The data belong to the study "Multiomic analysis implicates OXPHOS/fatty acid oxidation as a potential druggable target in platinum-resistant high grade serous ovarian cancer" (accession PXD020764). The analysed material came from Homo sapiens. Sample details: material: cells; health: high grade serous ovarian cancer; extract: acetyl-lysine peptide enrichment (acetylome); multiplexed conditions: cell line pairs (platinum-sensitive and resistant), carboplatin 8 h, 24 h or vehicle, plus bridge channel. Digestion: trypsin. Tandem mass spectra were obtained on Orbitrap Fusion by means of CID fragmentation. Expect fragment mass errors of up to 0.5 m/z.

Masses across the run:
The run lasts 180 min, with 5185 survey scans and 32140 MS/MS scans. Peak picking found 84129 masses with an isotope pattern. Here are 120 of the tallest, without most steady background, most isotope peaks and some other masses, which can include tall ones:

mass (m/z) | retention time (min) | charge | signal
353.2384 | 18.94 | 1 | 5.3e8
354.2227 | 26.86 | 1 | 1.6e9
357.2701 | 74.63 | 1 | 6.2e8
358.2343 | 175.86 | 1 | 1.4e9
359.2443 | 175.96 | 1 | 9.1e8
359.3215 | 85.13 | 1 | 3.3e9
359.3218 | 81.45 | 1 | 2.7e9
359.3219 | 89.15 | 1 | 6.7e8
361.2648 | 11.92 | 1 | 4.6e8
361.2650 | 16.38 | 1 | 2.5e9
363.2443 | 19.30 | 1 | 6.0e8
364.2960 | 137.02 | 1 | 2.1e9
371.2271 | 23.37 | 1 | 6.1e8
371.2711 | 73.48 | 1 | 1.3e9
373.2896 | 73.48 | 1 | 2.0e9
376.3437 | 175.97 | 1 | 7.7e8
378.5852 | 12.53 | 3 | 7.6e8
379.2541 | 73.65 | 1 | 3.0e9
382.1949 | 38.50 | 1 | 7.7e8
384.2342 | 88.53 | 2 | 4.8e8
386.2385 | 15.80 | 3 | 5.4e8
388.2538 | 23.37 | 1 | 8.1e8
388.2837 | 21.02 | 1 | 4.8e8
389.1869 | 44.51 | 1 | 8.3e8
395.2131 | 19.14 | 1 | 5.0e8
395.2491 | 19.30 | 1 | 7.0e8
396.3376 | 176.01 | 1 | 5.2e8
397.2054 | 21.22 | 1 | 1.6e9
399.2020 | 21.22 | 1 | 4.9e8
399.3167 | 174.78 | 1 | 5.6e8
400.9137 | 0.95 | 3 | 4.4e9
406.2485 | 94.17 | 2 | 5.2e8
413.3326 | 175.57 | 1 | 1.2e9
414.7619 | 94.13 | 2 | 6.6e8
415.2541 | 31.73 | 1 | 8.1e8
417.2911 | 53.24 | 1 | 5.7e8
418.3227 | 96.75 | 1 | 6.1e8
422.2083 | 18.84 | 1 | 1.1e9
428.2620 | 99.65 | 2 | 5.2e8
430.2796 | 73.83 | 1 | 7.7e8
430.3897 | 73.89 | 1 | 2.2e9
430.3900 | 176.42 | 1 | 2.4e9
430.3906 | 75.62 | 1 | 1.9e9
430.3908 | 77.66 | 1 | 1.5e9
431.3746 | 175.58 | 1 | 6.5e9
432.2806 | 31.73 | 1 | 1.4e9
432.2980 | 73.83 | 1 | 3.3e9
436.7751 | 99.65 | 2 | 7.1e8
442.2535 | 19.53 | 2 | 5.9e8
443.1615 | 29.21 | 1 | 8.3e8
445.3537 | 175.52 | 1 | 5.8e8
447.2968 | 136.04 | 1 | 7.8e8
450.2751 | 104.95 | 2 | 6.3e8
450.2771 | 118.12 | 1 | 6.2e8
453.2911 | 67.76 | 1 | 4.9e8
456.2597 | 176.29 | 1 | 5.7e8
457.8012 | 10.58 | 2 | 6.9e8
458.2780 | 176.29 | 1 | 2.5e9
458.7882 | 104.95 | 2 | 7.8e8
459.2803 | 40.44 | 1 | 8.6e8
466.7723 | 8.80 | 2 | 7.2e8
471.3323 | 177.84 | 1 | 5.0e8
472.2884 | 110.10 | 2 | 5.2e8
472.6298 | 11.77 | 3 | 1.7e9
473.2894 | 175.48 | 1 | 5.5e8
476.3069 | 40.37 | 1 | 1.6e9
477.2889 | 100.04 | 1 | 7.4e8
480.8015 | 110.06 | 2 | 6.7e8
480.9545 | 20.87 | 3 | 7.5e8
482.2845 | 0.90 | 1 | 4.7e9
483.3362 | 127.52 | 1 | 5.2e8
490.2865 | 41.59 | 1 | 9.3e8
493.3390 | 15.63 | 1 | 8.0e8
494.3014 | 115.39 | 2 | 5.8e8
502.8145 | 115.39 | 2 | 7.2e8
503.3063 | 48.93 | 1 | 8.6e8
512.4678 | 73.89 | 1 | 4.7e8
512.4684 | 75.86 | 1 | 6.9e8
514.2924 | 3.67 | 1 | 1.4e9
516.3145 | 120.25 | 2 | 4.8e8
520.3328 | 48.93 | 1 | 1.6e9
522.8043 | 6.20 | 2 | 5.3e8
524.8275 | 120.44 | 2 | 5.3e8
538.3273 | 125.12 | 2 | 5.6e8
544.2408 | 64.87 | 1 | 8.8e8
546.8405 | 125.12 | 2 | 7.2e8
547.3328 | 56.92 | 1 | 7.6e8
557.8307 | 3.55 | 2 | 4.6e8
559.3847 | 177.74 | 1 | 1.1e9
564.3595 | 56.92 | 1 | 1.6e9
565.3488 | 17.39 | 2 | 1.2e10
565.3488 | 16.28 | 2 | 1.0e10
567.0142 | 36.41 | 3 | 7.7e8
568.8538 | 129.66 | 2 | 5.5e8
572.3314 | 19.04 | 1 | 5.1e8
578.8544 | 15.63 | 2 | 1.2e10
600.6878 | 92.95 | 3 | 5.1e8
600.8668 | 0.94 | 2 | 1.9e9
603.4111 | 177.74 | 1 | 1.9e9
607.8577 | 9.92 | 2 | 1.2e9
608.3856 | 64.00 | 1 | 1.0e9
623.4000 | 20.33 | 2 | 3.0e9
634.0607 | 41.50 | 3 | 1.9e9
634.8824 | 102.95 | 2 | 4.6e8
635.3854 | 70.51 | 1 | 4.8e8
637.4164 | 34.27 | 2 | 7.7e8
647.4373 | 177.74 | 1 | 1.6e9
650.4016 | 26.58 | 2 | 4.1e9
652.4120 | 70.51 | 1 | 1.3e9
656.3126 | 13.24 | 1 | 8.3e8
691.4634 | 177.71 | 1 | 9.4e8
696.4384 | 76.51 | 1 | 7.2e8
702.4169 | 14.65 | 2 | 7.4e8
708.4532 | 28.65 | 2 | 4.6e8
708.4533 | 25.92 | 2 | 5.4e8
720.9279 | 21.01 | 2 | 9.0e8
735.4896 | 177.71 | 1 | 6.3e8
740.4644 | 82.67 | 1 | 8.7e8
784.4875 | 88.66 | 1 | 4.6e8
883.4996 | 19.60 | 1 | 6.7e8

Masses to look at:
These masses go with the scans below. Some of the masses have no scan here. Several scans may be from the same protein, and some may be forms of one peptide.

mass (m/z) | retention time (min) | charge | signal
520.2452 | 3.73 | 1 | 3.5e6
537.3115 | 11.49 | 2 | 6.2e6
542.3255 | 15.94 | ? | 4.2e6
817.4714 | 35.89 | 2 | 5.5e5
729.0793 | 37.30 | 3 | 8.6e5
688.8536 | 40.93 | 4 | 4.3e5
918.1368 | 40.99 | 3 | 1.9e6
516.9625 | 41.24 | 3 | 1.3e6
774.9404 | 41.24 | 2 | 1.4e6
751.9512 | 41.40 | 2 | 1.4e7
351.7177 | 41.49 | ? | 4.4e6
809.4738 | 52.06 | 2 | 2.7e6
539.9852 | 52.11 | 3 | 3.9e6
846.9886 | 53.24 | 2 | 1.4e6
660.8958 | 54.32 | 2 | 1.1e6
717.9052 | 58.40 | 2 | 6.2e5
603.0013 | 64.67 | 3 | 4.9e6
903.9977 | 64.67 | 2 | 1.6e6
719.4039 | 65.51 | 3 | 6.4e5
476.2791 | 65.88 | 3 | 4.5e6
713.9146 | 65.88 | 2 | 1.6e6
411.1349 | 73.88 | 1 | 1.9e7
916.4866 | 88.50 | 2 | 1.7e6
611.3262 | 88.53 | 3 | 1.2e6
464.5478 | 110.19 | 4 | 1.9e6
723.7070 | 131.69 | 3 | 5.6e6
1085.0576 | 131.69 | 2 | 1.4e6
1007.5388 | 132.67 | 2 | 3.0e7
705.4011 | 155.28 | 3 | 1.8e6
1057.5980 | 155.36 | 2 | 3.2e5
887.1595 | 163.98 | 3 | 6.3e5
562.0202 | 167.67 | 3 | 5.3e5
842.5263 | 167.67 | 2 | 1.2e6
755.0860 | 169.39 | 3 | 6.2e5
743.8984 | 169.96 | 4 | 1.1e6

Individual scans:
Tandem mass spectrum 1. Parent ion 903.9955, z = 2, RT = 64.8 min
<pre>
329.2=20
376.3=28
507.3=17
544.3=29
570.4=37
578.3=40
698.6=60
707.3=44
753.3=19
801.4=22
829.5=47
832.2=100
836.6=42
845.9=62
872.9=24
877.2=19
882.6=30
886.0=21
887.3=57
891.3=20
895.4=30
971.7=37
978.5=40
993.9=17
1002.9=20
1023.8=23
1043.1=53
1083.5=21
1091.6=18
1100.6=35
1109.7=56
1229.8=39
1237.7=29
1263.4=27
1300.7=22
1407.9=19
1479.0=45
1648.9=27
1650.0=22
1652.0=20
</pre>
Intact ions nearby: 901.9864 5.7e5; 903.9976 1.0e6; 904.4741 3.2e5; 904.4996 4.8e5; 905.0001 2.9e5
Interpreted peaks: b4 698.6 | y8 1109.7 | b5 829.5 | y11 1479.0 | y4 707.3 | y5 836.6 | y7 978.5 | y3 578.3 | b9 1229.8 | b7 971.7 | b3 570.4 | b8 1100.6 | b6-H2O 882.6 | p-H2O^2 895.4 | y9 1237.7 | y1 376.3 | a5 801.4 | b10 1300.7 | b8-NH3 1083.5 | b1 329.2 | y10 1407.9 | y8-H2O 1091.6 | y2 507.3
Sequence: [+229.1629]-VAK[+42.0106]QMAAEEAMK[+229.1629]
Confidence: high, 99%
Source protein: Double-stranded RNA-specific adenosine deaminase (ADAR, P55265)

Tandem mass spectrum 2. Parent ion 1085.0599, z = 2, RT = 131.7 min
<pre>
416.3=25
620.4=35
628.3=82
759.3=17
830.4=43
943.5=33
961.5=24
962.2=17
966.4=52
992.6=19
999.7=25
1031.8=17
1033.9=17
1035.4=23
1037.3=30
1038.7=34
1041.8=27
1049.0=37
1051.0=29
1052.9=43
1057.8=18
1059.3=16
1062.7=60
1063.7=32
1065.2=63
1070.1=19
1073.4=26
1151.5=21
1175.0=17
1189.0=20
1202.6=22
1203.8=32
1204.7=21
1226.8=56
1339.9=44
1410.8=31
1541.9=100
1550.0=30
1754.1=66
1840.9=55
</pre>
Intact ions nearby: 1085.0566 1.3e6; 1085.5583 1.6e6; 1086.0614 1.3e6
Interpreted peaks: y14 1541.9 | b4 628.3 | y16 1754.1 | a8 or y10-NH3 1062.7 | y11 1226.8 | y17 1840.9 | y9 966.4 | y12 1339.9 | b6 830.4 | y6 620.4 | b7 943.5 | b9 1203.8 | y13 1410.8 | b12 1550.0 | b2 416.3 | b9 iso1 1204.7 | b5 759.3
Sequence: [+229.1629]-VSPDMAIFITMNPGYAGR
Confidence: fairly high, 90%
Source protein: Cytoplasmic dynein 1 heavy chain 1 (DYNC1H1, Q14204)

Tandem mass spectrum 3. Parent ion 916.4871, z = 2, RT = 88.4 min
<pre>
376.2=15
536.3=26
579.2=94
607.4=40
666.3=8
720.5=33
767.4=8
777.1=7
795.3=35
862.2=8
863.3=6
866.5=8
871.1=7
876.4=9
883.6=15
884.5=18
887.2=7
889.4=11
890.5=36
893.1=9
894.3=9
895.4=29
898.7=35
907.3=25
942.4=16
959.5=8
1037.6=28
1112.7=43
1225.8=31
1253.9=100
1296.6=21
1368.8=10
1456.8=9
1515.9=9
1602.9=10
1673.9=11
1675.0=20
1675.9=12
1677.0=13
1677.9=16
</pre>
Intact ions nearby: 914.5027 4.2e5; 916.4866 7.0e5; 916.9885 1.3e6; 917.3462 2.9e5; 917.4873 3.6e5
Interpreted peaks: y8 1253.9 | b3 579.2 | b7 1112.7 | y3 607.4 | y5 890.5 | b5 795.3 | y4 720.5 | b8 1225.8 | y6 1037.6 | y2 536.3 | p-H2O^2 907.3 | b9 1296.6 | b6 942.4 | y1 376.2 | y9 1368.8 | b10 1456.8 | y10 1515.9 | b4 666.3 | a5 767.4 | b5-H2O 777.1
Sequence: [+229.1629]-SFDSEFK[+42.0106]LAC[+57.0215]K[+229.1629]
Confidence: high, 99%
Source protein: Cytoplasmic dynein 1 heavy chain 1 (DYNC1H1, Q14204)

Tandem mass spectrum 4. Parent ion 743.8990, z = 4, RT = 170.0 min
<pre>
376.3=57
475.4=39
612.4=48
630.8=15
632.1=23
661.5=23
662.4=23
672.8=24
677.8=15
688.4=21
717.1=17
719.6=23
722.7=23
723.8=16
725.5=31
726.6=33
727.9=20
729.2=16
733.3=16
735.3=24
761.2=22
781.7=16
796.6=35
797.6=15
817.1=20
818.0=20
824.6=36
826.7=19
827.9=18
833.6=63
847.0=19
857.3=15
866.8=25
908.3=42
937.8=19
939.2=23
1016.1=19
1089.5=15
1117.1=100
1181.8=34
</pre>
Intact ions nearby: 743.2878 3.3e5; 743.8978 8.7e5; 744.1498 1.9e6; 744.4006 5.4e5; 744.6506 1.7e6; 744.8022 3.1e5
Interpreted peaks: y1 376.3 | y3 or b4 612.4 | y12^2 908.3 | y2 475.4 | b6 796.6 | y15^3 726.6 | b5 725.5 | b10^2 661.5 | y11^2 826.7 | b6 iso1 797.6 | y15^2 1089.5
Sequence: [+229.1629]-GLVLIAFSQYLQQC[+57.0215]PFDEHVK[+229.1629] plus a sodium ion in place of a proton (+21.982 Da), site not determined
Confidence: low, 40%
Source protein: Albumin (ALB, P02769, Bos taurus), a common contaminant, if the peptide is right

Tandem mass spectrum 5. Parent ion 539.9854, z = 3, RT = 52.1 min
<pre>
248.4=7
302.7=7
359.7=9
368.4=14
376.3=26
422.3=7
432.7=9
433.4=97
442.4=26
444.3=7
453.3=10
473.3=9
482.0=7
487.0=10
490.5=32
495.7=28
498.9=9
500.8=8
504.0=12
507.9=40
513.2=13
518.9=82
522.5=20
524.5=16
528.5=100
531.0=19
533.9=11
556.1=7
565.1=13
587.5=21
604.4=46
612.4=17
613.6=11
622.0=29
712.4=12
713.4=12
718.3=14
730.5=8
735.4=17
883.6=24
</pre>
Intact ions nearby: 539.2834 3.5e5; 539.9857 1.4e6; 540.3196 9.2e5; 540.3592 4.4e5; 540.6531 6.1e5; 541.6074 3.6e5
Interpreted peaks: b6-H2O^2 433.4 | y3 604.4 | b7^2 507.9 | y2 490.5 | b9^2 622.0 | y1 376.3 | b6^2 442.4 | b6 883.6 | b4 612.4 | y4 735.4 | y4^2 368.4 | b8^2 565.1 | y6^2 504.0 | y5^2 453.3 | b7-H2O^2 498.9 | y2-NH3 473.3 | b2 444.3 | b8-H2O^2 556.1
Sequence: [+229.1629]-LTPATK[+42.0106]MNNK[+229.1629]
Confidence: high, 99%
Source protein: AT-rich interactive domain-containing protein 1A (ARID1A, O14497)

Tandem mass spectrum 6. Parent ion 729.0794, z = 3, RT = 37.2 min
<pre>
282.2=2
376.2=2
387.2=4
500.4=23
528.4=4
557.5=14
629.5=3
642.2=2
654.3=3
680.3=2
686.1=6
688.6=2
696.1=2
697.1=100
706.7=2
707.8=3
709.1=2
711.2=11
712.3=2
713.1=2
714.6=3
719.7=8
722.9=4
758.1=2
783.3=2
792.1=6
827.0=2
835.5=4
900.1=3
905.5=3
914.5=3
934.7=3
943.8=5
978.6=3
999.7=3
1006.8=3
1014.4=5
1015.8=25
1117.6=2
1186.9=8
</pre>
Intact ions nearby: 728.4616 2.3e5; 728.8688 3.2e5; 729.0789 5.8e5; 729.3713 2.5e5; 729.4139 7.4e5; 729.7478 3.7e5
Interpreted peaks: y6^2 500.4 | y10^3 557.5 | y9^2 792.1 | y12^2 943.8 | b13^2 905.5 | y6 999.7 | y11^2 900.1 | y1 376.2
Sequence: [+42.0106]-SK[+42.0106]SESPK[+229.1629]EPEQLRK[+229.1629]
Confidence: high, 99%
Source protein: Heterogeneous nuclear ribonucleoprotein A1 (HNRNPA1, P09651) (or a close relative)

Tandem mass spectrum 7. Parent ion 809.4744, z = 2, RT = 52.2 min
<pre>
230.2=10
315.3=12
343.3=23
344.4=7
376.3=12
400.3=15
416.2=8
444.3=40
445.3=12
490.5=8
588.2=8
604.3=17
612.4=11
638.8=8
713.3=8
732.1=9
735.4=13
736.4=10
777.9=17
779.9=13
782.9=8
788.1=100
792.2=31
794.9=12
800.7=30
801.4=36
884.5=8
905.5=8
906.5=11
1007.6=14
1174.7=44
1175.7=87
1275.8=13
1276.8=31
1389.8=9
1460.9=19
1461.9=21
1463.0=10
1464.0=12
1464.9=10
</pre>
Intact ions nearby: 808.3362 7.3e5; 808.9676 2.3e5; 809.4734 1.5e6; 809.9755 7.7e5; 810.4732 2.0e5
Same neutral mass as scan 5, at another charge and at about the same time. Recurring here: that scan's b2, b4, y1, y2, y3 and y4.
Interpreted peaks: y8 1174.7 | b2 444.3 | p-NH3^2 801.4 | p-H2O^2 800.7 | b1 343.3 | y3 604.3 | y4 735.4 | y9 1275.8 | b2 iso1 445.3 | a1 315.3 | y1 376.3 | b4 612.4 | y8^2 588.2 | b5 713.3 | y2 490.5 | y5 905.5 | y9^2 638.8 | a2 416.2
Sequence: [+229.1629]-LTPATK[+42.0106]MNNK[+229.1629]
Confidence: high, 99%
Source protein: AT-rich interactive domain-containing protein 1A (ARID1A, O14497)

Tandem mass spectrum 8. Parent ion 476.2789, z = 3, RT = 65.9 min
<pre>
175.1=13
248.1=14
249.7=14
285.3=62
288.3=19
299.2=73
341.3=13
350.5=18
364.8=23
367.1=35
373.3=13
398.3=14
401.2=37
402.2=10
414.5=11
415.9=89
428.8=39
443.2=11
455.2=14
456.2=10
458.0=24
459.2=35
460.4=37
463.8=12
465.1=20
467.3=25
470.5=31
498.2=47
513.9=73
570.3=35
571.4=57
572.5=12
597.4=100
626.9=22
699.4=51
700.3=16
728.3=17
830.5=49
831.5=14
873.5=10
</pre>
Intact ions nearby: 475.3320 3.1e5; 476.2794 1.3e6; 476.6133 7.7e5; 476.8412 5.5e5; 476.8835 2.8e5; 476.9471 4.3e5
Interpreted peaks: b3 597.4 | y6^2 415.9 | b3^2 299.2 | b6^2 513.9 | y4 571.4 | y5 699.4 | y6 830.5 | b2 498.2 | b5^2 428.8 | y3 401.2 | b1 367.1 | b7^2 570.3 | p-H2O^3 470.5 | b4^2 364.8 | b8^2 626.9 | y7^2 465.1 | y2 288.3 | y5^2 350.5 | b4 728.3 | y5 iso1 700.3 | y6 iso1 831.5 | b2^2 249.7 | y1 175.1 | y4 iso1 572.5 | y3 iso1 402.2
Sequence: [+229.1629]-HMVMQK[+42.0106]LLR
Confidence: high, 99%
Source protein: Poly(U)-binding-splicing factor PUF60 (PUF60, Q9UHX1)

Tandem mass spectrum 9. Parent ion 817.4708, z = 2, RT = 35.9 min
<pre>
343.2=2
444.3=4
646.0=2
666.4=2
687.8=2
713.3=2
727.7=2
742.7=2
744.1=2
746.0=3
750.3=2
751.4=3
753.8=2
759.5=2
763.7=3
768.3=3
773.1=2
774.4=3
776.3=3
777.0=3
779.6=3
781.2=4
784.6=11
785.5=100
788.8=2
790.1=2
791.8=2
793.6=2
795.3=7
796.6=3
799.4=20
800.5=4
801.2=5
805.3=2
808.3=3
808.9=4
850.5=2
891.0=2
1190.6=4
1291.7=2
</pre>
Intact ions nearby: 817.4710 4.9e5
Compared with scan 7, this peptide measures about 15.99 Da heavier. Recurring here: scan 7's b2. Moved by the same mass: scan 7's y4 to 751.4, y8 to 1190.6.
Interpreted peaks: y8 1190.6 | b2 444.3 | y4 751.4
Sequence: [+229.1629]-LTPATK[+42.0106]M[+15.9949]NNK[+229.1629]
Confidence: fairly high, 90%
Source protein: AT-rich interactive domain-containing protein 1A (ARID1A, O14497)

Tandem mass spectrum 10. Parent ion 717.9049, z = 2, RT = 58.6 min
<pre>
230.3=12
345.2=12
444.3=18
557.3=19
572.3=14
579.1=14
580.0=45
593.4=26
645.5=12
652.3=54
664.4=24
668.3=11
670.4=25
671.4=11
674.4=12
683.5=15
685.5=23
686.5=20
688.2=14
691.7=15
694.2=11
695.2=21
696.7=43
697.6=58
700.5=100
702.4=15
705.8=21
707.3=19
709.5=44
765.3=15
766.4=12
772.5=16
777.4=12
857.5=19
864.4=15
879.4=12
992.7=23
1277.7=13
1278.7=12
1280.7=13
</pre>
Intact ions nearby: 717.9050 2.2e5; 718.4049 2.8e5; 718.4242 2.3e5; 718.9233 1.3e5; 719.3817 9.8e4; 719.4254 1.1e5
Interpreted peaks: nothing assigned
Sequence: not identified

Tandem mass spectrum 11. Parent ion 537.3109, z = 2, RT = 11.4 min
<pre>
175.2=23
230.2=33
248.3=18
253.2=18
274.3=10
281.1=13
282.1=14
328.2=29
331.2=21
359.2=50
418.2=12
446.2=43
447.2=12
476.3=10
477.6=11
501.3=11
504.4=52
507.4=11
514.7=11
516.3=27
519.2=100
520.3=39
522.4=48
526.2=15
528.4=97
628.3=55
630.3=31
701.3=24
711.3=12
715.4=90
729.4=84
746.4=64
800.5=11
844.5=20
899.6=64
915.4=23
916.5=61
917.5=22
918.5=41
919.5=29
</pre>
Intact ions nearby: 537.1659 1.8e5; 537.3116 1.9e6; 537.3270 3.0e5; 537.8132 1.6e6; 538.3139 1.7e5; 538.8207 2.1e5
Interpreted peaks: p-H2O^2 528.4 | y6 715.4 | b5 729.4 | b6 899.6 | y5 628.3 | b1 359.2 | b2 446.2 | b4 630.3 | y2-NH3 328.2 | y1 175.2 | a1 331.2 | b2 iso1 447.2 | a2 418.2 | b5-H2O 711.3
Sequence: [+229.1629]-ESPSVK[+42.0106]R
Confidence: medium, 80%
Source protein: Myocyte-specific enhancer factor 2A (MEF2A, Q02078) (or a close relative), if the peptide is right

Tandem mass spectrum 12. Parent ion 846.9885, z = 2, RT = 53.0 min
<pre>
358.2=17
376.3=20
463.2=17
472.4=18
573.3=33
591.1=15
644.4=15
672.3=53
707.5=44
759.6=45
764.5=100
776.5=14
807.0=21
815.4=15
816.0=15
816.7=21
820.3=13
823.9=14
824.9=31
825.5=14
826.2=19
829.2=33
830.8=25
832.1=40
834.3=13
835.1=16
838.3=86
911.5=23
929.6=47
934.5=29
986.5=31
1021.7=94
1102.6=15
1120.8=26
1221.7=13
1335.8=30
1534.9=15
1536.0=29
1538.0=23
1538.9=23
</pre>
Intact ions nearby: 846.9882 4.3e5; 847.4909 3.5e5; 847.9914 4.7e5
Interpreted peaks: y5 764.5 | y7 1021.7 | p-H2O^2 838.3 | b4 672.3 | b6 929.6 | b5 759.6 | y4 707.5 | b3 573.3 | b7 986.5 | y10 1335.8 | y6 934.5 | y8 1120.8 | b6-H2O 911.5 | y1 376.3 | b2 472.4 | b1 358.2 | y2 463.2 | a4 644.4 | y9 1221.7
Sequence: [+229.1629]-QNTVSK[+42.0106]GPFSK[+229.1629]
Confidence: high, 99%
Source protein: Histone acetyltransferase KAT6A (KAT6A, Q92794)

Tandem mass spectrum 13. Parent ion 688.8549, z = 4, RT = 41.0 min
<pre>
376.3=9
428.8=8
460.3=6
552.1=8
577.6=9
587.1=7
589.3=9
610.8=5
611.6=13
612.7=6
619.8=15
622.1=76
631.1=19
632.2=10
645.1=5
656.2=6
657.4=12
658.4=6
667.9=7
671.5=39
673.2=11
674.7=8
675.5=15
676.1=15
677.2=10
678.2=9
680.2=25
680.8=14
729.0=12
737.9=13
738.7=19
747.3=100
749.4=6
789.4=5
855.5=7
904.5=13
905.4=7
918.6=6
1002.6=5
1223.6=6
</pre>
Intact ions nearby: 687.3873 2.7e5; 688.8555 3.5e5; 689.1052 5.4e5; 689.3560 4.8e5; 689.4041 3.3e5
Interpreted peaks: y15^2 747.3 | b11^2 631.1 | b7 904.5 | y15-H2O^2 737.9 | y6 657.4 | a4 589.3 | b7 iso1 905.4 | b14-H2O^2 749.4 | y6 iso1 658.4
Sequence: [+229.1629]-AQTSTDAPTSAPSAPPSTPTPSAGK[+42.0106]R
Confidence: low, 60%
Source protein: SURP and G-patch domain-containing protein 1 (SUGP1, Q8IWZ8), if the peptide is right

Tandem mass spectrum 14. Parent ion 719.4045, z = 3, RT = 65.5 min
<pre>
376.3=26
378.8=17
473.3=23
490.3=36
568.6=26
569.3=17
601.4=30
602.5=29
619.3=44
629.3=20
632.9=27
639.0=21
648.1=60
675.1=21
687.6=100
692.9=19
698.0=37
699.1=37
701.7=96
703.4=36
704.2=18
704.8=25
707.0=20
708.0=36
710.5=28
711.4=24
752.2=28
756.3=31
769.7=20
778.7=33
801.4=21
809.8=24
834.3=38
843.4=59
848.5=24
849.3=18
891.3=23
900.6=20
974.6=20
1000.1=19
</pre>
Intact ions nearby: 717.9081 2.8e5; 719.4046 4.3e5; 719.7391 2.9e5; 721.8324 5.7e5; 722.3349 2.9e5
Interpreted peaks: y5 843.4 | y3 619.3 | b13^2 834.3 | y2 490.3 | y12^2 778.7 | y4 756.3 | b3 or y3-H2O 601.4 | y1 376.3 | y2-NH3 473.3 | b5 801.4 | b12^2 or y12-H2O^2 769.7 | y9^2 629.3 | b6 900.6 | y4^2 378.8
Sequence: [+229.1629]-ELEISVGK[+42.0106]SVSHENK[+229.1629]
Confidence: high, 99%
Source protein: Histone acetyltransferase KAT6A (KAT6A, Q92794)

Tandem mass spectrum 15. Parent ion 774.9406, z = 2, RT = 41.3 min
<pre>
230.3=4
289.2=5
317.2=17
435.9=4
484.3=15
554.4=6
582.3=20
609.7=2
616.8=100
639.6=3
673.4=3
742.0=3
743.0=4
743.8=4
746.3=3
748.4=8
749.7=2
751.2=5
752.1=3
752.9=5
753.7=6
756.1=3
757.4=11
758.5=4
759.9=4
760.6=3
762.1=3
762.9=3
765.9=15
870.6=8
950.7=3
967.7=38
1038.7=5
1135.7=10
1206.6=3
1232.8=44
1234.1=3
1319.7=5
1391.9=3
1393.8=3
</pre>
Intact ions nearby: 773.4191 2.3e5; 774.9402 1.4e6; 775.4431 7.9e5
Interpreted peaks: y11^2 616.8 | y11 1232.8 | y8 967.7 | b4 582.3 | b1 317.2 | y8^2 484.3 | p-H2O^2 765.9 | y10 1135.7 | y7 870.6 | a4 554.4 | y9 1038.7 | a1 289.2 | y7^2 435.9 | y8-NH3 950.7
Sequence: [+229.1629]-SPPAPPPYK[+42.0106]APR
Confidence: high, 99%
Source protein: Histone-lysine N-methyltransferase 2B (KMT2B, Q9UMN6)

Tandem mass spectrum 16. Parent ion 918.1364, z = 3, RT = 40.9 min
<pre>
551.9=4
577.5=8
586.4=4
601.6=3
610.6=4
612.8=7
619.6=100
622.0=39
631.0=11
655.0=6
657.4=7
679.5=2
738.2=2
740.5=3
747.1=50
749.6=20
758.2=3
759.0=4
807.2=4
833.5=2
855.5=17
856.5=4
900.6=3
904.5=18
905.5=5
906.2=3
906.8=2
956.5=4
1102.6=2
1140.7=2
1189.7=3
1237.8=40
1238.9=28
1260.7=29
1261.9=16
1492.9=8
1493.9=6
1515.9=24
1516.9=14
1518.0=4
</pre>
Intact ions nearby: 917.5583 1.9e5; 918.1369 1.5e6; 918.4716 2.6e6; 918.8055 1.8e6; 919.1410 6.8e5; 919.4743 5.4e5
Interpreted peaks: y12^2 619.6 | y15^2 747.1 | y12 1237.8 | b11 1260.7 | y12 iso1 1238.9 | b14 1515.9 | b14-H2O^2 749.6 | b7 904.5 | y8 855.5 | b14 iso1 1516.9 | b11^2 631.0 | y15 1492.9 | y6 657.4 | y15 iso1 1493.9 | y13^2 655.0 | b7 iso1 905.5 | y8 iso1 856.5 | b15^2 807.2 | y9 956.5 | y7-H2O 740.5 | b10 1189.7 | b9 1102.6 | b6 833.5
Sequence: [+229.1629]-AQTSTDAPTSAPSAPPSTPTPSAGK[+42.0106]R
Confidence: fairly high, 90%
Source protein: SURP and G-patch domain-containing protein 1 (SUGP1, Q8IWZ8)

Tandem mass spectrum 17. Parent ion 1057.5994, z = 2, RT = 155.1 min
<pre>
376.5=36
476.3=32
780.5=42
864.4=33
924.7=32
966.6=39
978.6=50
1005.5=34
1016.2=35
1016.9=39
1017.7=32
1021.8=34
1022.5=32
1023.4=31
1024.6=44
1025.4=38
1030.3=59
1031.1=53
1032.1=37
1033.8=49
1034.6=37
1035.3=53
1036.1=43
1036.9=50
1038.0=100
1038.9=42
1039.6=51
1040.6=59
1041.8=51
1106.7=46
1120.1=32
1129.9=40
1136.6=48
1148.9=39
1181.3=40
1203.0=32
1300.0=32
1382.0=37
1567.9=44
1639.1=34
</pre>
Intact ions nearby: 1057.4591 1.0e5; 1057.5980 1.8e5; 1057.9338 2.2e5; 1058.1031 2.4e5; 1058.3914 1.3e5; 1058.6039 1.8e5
Interpreted peaks: b6 978.6 | y8 1136.6 | y11 1567.9 | y4 780.5 | y6 966.6 | y10 1382.0 | y1 376.5 | y12 1639.1 | b5 864.4 | b2 476.3
Sequence: [+229.1629]-FVAWMNGLSVYQIK[+229.1629]
Confidence: high, 99%
Source protein: Cytoplasmic dynein 1 heavy chain 1 (DYNC1H1, Q14204)

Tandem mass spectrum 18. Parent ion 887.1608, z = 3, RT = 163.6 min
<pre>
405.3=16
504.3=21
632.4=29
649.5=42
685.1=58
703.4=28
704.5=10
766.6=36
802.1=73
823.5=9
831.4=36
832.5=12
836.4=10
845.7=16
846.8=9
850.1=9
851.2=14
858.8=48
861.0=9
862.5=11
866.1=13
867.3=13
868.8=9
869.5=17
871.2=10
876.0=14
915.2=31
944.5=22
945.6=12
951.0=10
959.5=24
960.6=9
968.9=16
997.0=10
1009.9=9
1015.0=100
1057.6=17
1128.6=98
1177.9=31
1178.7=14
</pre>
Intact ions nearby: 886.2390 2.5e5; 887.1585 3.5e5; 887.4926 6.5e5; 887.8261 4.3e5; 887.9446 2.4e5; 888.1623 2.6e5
Interpreted peaks: b16^2 1015.0 | y10 1128.6 | b12^2 802.1 | b10^2 685.1 | b13^2 858.8 | b9^2 649.5 | b11^2 766.6 | y7 831.4 | b19^2 1177.9 | b14^2 915.2 | y5 632.4 | y6 703.4 | b6 959.5 | y8 944.5 | y4 504.3 | y9 1057.6 | y3 405.3 | y15^2 851.2 | y7 iso1 832.5 | y8 iso1 945.6 | y6 iso1 704.5 | b6 iso1 960.6
Sequence: [+229.1629]-NM[+15.9949]LLQNPQLAYALLQAQVVMR
Confidence: high, 99%
Source protein: Cleavage stimulation factor subunit 2 (CSTF2, P33240) (or a close relative)

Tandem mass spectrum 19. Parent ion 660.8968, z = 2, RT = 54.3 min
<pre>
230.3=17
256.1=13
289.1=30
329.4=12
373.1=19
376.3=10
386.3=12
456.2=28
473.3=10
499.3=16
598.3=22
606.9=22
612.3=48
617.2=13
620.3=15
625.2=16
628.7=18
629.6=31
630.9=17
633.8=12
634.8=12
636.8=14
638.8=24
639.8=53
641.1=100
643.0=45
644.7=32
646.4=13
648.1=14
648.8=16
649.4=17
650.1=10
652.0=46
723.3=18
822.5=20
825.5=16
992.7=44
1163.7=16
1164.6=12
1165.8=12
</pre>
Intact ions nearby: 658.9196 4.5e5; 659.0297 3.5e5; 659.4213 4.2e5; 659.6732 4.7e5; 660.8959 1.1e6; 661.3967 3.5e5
Interpreted peaks: p-H2O^2 652.0 | y9 992.7 | b4 598.3 | y7 822.5 | y6 723.3 | b3 499.3 | b6 825.5 | b2 386.3
Sequence: [+229.1629]-VGIVGK[+42.0106]YGTR
Confidence: high, 98%
Source protein: Large ribosomal subunit protein eL43 (RPL37A, P61513)

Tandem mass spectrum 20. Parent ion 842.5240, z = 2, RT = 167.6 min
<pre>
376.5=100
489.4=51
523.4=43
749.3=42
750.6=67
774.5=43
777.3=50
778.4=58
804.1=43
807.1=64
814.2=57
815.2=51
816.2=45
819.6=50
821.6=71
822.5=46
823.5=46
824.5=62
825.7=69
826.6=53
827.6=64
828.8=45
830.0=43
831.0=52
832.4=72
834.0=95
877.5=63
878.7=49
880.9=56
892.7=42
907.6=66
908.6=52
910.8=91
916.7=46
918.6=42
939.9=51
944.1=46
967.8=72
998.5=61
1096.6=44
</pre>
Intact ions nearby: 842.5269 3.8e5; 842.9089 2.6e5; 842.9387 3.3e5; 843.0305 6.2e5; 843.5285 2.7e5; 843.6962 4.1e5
Interpreted peaks: y1 376.5 | y6 907.6 | y2 or a3 489.4 | y4 749.3
Sequence: [+229.1629]-SLSFLGTFILK[+229.1629]
Confidence: fairly high, 90%
Source protein: UDP-N-acetylglucosamine--dolichyl-phosphate N-acetylglucosaminephosphotransferase (DPAGT1, Q9H3H5)

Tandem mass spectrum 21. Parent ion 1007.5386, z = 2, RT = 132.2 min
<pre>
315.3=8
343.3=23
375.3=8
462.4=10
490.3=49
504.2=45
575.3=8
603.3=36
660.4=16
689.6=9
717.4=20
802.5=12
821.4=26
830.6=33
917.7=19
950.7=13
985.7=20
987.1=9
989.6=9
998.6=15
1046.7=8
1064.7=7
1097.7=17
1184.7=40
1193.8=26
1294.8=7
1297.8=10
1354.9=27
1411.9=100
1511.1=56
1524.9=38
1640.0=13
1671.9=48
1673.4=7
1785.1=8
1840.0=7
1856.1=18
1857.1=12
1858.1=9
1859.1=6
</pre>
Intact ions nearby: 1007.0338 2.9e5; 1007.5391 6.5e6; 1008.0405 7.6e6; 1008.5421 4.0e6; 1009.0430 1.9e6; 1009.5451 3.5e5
Interpreted peaks: y13 1411.9 | b12 1511.1 | b2 490.3 | y15 1671.9 | y4 504.2 | y10 1184.7 | y14 1524.9 | b3 603.3 | b6 830.6 | y12 1354.9 | b9 1193.8 | y7 821.4 | b1 343.3 | b5 717.4 | b7 917.7 | y9 1097.7 | b4 660.4 | p-H2O^2 998.6 | y8 950.7 | b13 1640.0 | a6 802.5 | y11 1297.8 | a2 462.4 | a5 689.6 | a1 315.3 | b8-H2O 1046.7 | y3 375.3 | a3 575.3 | b8 1064.7 | b15 1840.0 | b10 1294.8
Sequence: [+229.1629]-LFIGGLSFETTDESLR
Confidence: high, 99%
Source protein: Heterogeneous nuclear ribonucleoprotein A1 (HNRNPA1, P09651) (or a close relative)

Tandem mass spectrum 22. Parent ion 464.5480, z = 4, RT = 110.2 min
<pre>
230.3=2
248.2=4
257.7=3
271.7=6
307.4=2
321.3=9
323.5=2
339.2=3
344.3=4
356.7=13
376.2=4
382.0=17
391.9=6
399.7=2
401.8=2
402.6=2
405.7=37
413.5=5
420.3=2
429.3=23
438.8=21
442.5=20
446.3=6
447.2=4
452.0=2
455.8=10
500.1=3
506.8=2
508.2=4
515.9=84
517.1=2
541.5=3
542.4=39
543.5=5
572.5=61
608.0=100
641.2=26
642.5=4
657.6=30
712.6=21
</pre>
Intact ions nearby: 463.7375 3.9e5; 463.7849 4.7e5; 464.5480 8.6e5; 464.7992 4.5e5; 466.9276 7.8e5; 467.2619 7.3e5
Interpreted peaks: y8^2 608.0 | y6^2 515.9 | y7^2 572.5 | b3 542.4 | y8^3 405.7 | y9^2 657.6 | b4 641.2 | b2 429.3 | b5 712.6 | y9^3 438.8 | y5^2 442.5 | y7^3 382.0 | b5^2 356.7 | b4^2 321.3 | b6^2 413.5 | b3 iso1 543.5
Sequence: [+229.1629]-QALVAIFTHLRK[+229.1629]
Confidence: high, 99%
Source protein: Cytoplasmic dynein 1 heavy chain 1 (DYNC1H1, Q14204)

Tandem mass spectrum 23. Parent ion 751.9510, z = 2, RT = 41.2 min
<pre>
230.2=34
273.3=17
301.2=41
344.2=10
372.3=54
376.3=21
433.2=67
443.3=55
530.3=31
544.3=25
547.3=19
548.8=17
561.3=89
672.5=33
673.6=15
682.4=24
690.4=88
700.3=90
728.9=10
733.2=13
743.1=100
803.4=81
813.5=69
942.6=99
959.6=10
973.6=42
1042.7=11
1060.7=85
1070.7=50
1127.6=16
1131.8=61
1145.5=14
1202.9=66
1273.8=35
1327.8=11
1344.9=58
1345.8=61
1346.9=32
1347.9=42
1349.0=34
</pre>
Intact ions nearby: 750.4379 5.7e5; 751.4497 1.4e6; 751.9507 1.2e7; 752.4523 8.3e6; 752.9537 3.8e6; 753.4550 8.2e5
Interpreted peaks: p-H2O^2 743.1 | b7 942.6 | b5 700.3 | y3 561.3 | y4 690.4 | y7 1060.7 | y5 803.4 | b6 813.5 | y2 433.2 | y8 1131.8 | b3 443.3 | b2 372.3 | b8 1070.7 | y6 973.6 | b1 301.2 | b4 530.3 | y3-NH3 544.3 | b5-H2O 682.4 | y1 376.3 | a1 273.3 | b9 1127.6 | y7-H2O or a8 1042.7 | a2 344.2
Sequence: [+229.1629]-AAASK[+42.0106]LEQGK[+229.1629]
Confidence: high, 99%
Source protein: General transcription factor IIF subunit 1 (GTF2F1, P35269)

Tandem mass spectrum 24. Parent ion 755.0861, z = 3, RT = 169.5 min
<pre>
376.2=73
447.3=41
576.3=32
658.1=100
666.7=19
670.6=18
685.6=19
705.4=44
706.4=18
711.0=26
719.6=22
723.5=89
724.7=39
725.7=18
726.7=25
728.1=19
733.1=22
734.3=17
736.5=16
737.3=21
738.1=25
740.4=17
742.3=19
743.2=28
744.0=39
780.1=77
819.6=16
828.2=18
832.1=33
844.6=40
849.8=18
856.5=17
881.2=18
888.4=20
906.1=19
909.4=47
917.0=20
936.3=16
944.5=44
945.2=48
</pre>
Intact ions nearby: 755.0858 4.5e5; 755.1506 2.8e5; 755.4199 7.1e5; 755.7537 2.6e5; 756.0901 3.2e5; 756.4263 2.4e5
Interpreted peaks: b11^2 723.5 | b12^2 780.1 | y1 376.2 | b14^2 909.4 | y4 705.4 | b15^2 944.5 | y2 447.3 | b13^2 844.6 | y3 576.3 | a6 888.4 | y4 iso1 706.4
Sequence: [+229.1629]-QDAAMK[+42.0106]AMTILLEEAK[+229.1629]
Confidence: fairly high, 90%
Source protein: Double-stranded RNA-specific adenosine deaminase (ADAR, P55265)

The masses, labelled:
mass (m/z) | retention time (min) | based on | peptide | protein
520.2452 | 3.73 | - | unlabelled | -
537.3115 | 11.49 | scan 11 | [+229.1629]-ESPSVK[+42.0106]R (uncertain) | MEF2A (or a close relative), if the peptide is right
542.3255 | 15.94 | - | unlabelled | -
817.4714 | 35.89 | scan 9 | [+229.1629]-LTPATK[+42.0106]M[+15.9949]NNK[+229.1629] | ARID1A
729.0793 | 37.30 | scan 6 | [+42.0106]-SK[+42.0106]SESPK[+229.1629]EPEQLRK[+229.1629] | HNRNPA1 (or a close relative)
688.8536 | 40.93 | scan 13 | [+229.1629]-AQTSTDAPTSAPSAPPSTPTPSAGK[+42.0106]R (uncertain) | SUGP1, if the peptide is right
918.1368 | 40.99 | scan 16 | [+229.1629]-AQTSTDAPTSAPSAPPSTPTPSAGK[+42.0106]R | SUGP1
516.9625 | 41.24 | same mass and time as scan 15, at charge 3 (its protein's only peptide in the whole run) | [+229.1629]-SPPAPPPYK[+42.0106]APR | KMT2B (rests on one peptide)
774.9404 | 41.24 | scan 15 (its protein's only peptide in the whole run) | [+229.1629]-SPPAPPPYK[+42.0106]APR | KMT2B (rests on one peptide)
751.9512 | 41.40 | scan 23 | [+229.1629]-AAASK[+42.0106]LEQGK[+229.1629] | GTF2F1
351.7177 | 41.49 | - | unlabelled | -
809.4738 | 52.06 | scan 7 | [+229.1629]-LTPATK[+42.0106]MNNK[+229.1629] | ARID1A
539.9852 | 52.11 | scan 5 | [+229.1629]-LTPATK[+42.0106]MNNK[+229.1629] | ARID1A
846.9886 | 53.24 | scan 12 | [+229.1629]-QNTVSK[+42.0106]GPFSK[+229.1629] | KAT6A
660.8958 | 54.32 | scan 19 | [+229.1629]-VGIVGK[+42.0106]YGTR | RPL37A
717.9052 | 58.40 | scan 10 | unlabelled | -
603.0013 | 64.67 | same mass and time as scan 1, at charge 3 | [+229.1629]-VAK[+42.0106]QMAAEEAMK[+229.1629] | ADAR
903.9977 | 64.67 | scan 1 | [+229.1629]-VAK[+42.0106]QMAAEEAMK[+229.1629] | ADAR
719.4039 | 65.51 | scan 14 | [+229.1629]-ELEISVGK[+42.0106]SVSHENK[+229.1629] | KAT6A
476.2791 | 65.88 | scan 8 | [+229.1629]-HMVMQK[+42.0106]LLR | PUF60
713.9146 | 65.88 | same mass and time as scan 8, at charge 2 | [+229.1629]-HMVMQK[+42.0106]LLR | PUF60
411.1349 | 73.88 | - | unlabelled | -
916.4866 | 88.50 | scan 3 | [+229.1629]-SFDSEFK[+42.0106]LAC[+57.0215]K[+229.1629] | DYNC1H1
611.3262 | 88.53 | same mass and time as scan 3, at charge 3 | [+229.1629]-SFDSEFK[+42.0106]LAC[+57.0215]K[+229.1629] | DYNC1H1
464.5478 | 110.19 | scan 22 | [+229.1629]-QALVAIFTHLRK[+229.1629] | DYNC1H1
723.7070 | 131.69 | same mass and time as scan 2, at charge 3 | [+229.1629]-VSPDMAIFITMNPGYAGR | DYNC1H1
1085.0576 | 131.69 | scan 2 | [+229.1629]-VSPDMAIFITMNPGYAGR | DYNC1H1
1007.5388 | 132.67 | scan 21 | [+229.1629]-LFIGGLSFETTDESLR | HNRNPA1 (or a close relative)
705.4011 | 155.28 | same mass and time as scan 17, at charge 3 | [+229.1629]-FVAWMNGLSVYQIK[+229.1629] | DYNC1H1
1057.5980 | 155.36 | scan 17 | [+229.1629]-FVAWMNGLSVYQIK[+229.1629] | DYNC1H1
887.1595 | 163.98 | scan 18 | [+229.1629]-NM[+15.9949]LLQNPQLAYALLQAQVVMR | CSTF2 (or a close relative)
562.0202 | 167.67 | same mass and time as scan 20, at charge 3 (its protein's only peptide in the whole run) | [+229.1629]-SLSFLGTFILK[+229.1629] | DPAGT1 (rests on one peptide)
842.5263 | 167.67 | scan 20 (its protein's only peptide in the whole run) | [+229.1629]-SLSFLGTFILK[+229.1629] | DPAGT1 (rests on one peptide)
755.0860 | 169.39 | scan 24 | [+229.1629]-QDAAMK[+42.0106]AMTILLEEAK[+229.1629] | ADAR
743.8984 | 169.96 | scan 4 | [+229.1629]-GLVLIAFSQYLQQC[+57.0215]PFDEHVK[+229.1629], carrying a sodium ion in place of a proton (+21.982 Da) at an undetermined site (only a guess) | ALB of Bos taurus, a contaminant, if the peptide is right

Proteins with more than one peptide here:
- Scans 1 and 24: 2 peptides of Double-stranded RNA-specific adenosine deaminase (ADAR, P55265). These scans cover residues 559-574 and 667-678 of its 1226 residues.
- Scans 2, 3, 17 and 22: 4 peptides of Cytoplasmic dynein 1 heavy chain 1 (DYNC1H1, Q14204). These scans cover residues 355-366, 2008-2025, 2949-2962 and 4277-4287 of its 4646 residues.
- Scans 6 and 21: 2 peptides of Heterogeneous nuclear ribonucleoprotein A1 (HNRNPA1, P09651). These scans cover residues 2-31 of its 372 residues. Each could also come from a close relative.
- Scans 12 and 14: 2 peptides of Histone acetyltransferase KAT6A (KAT6A, Q92794). These scans cover residues 345-355 and 808-822 of its 2004 residues.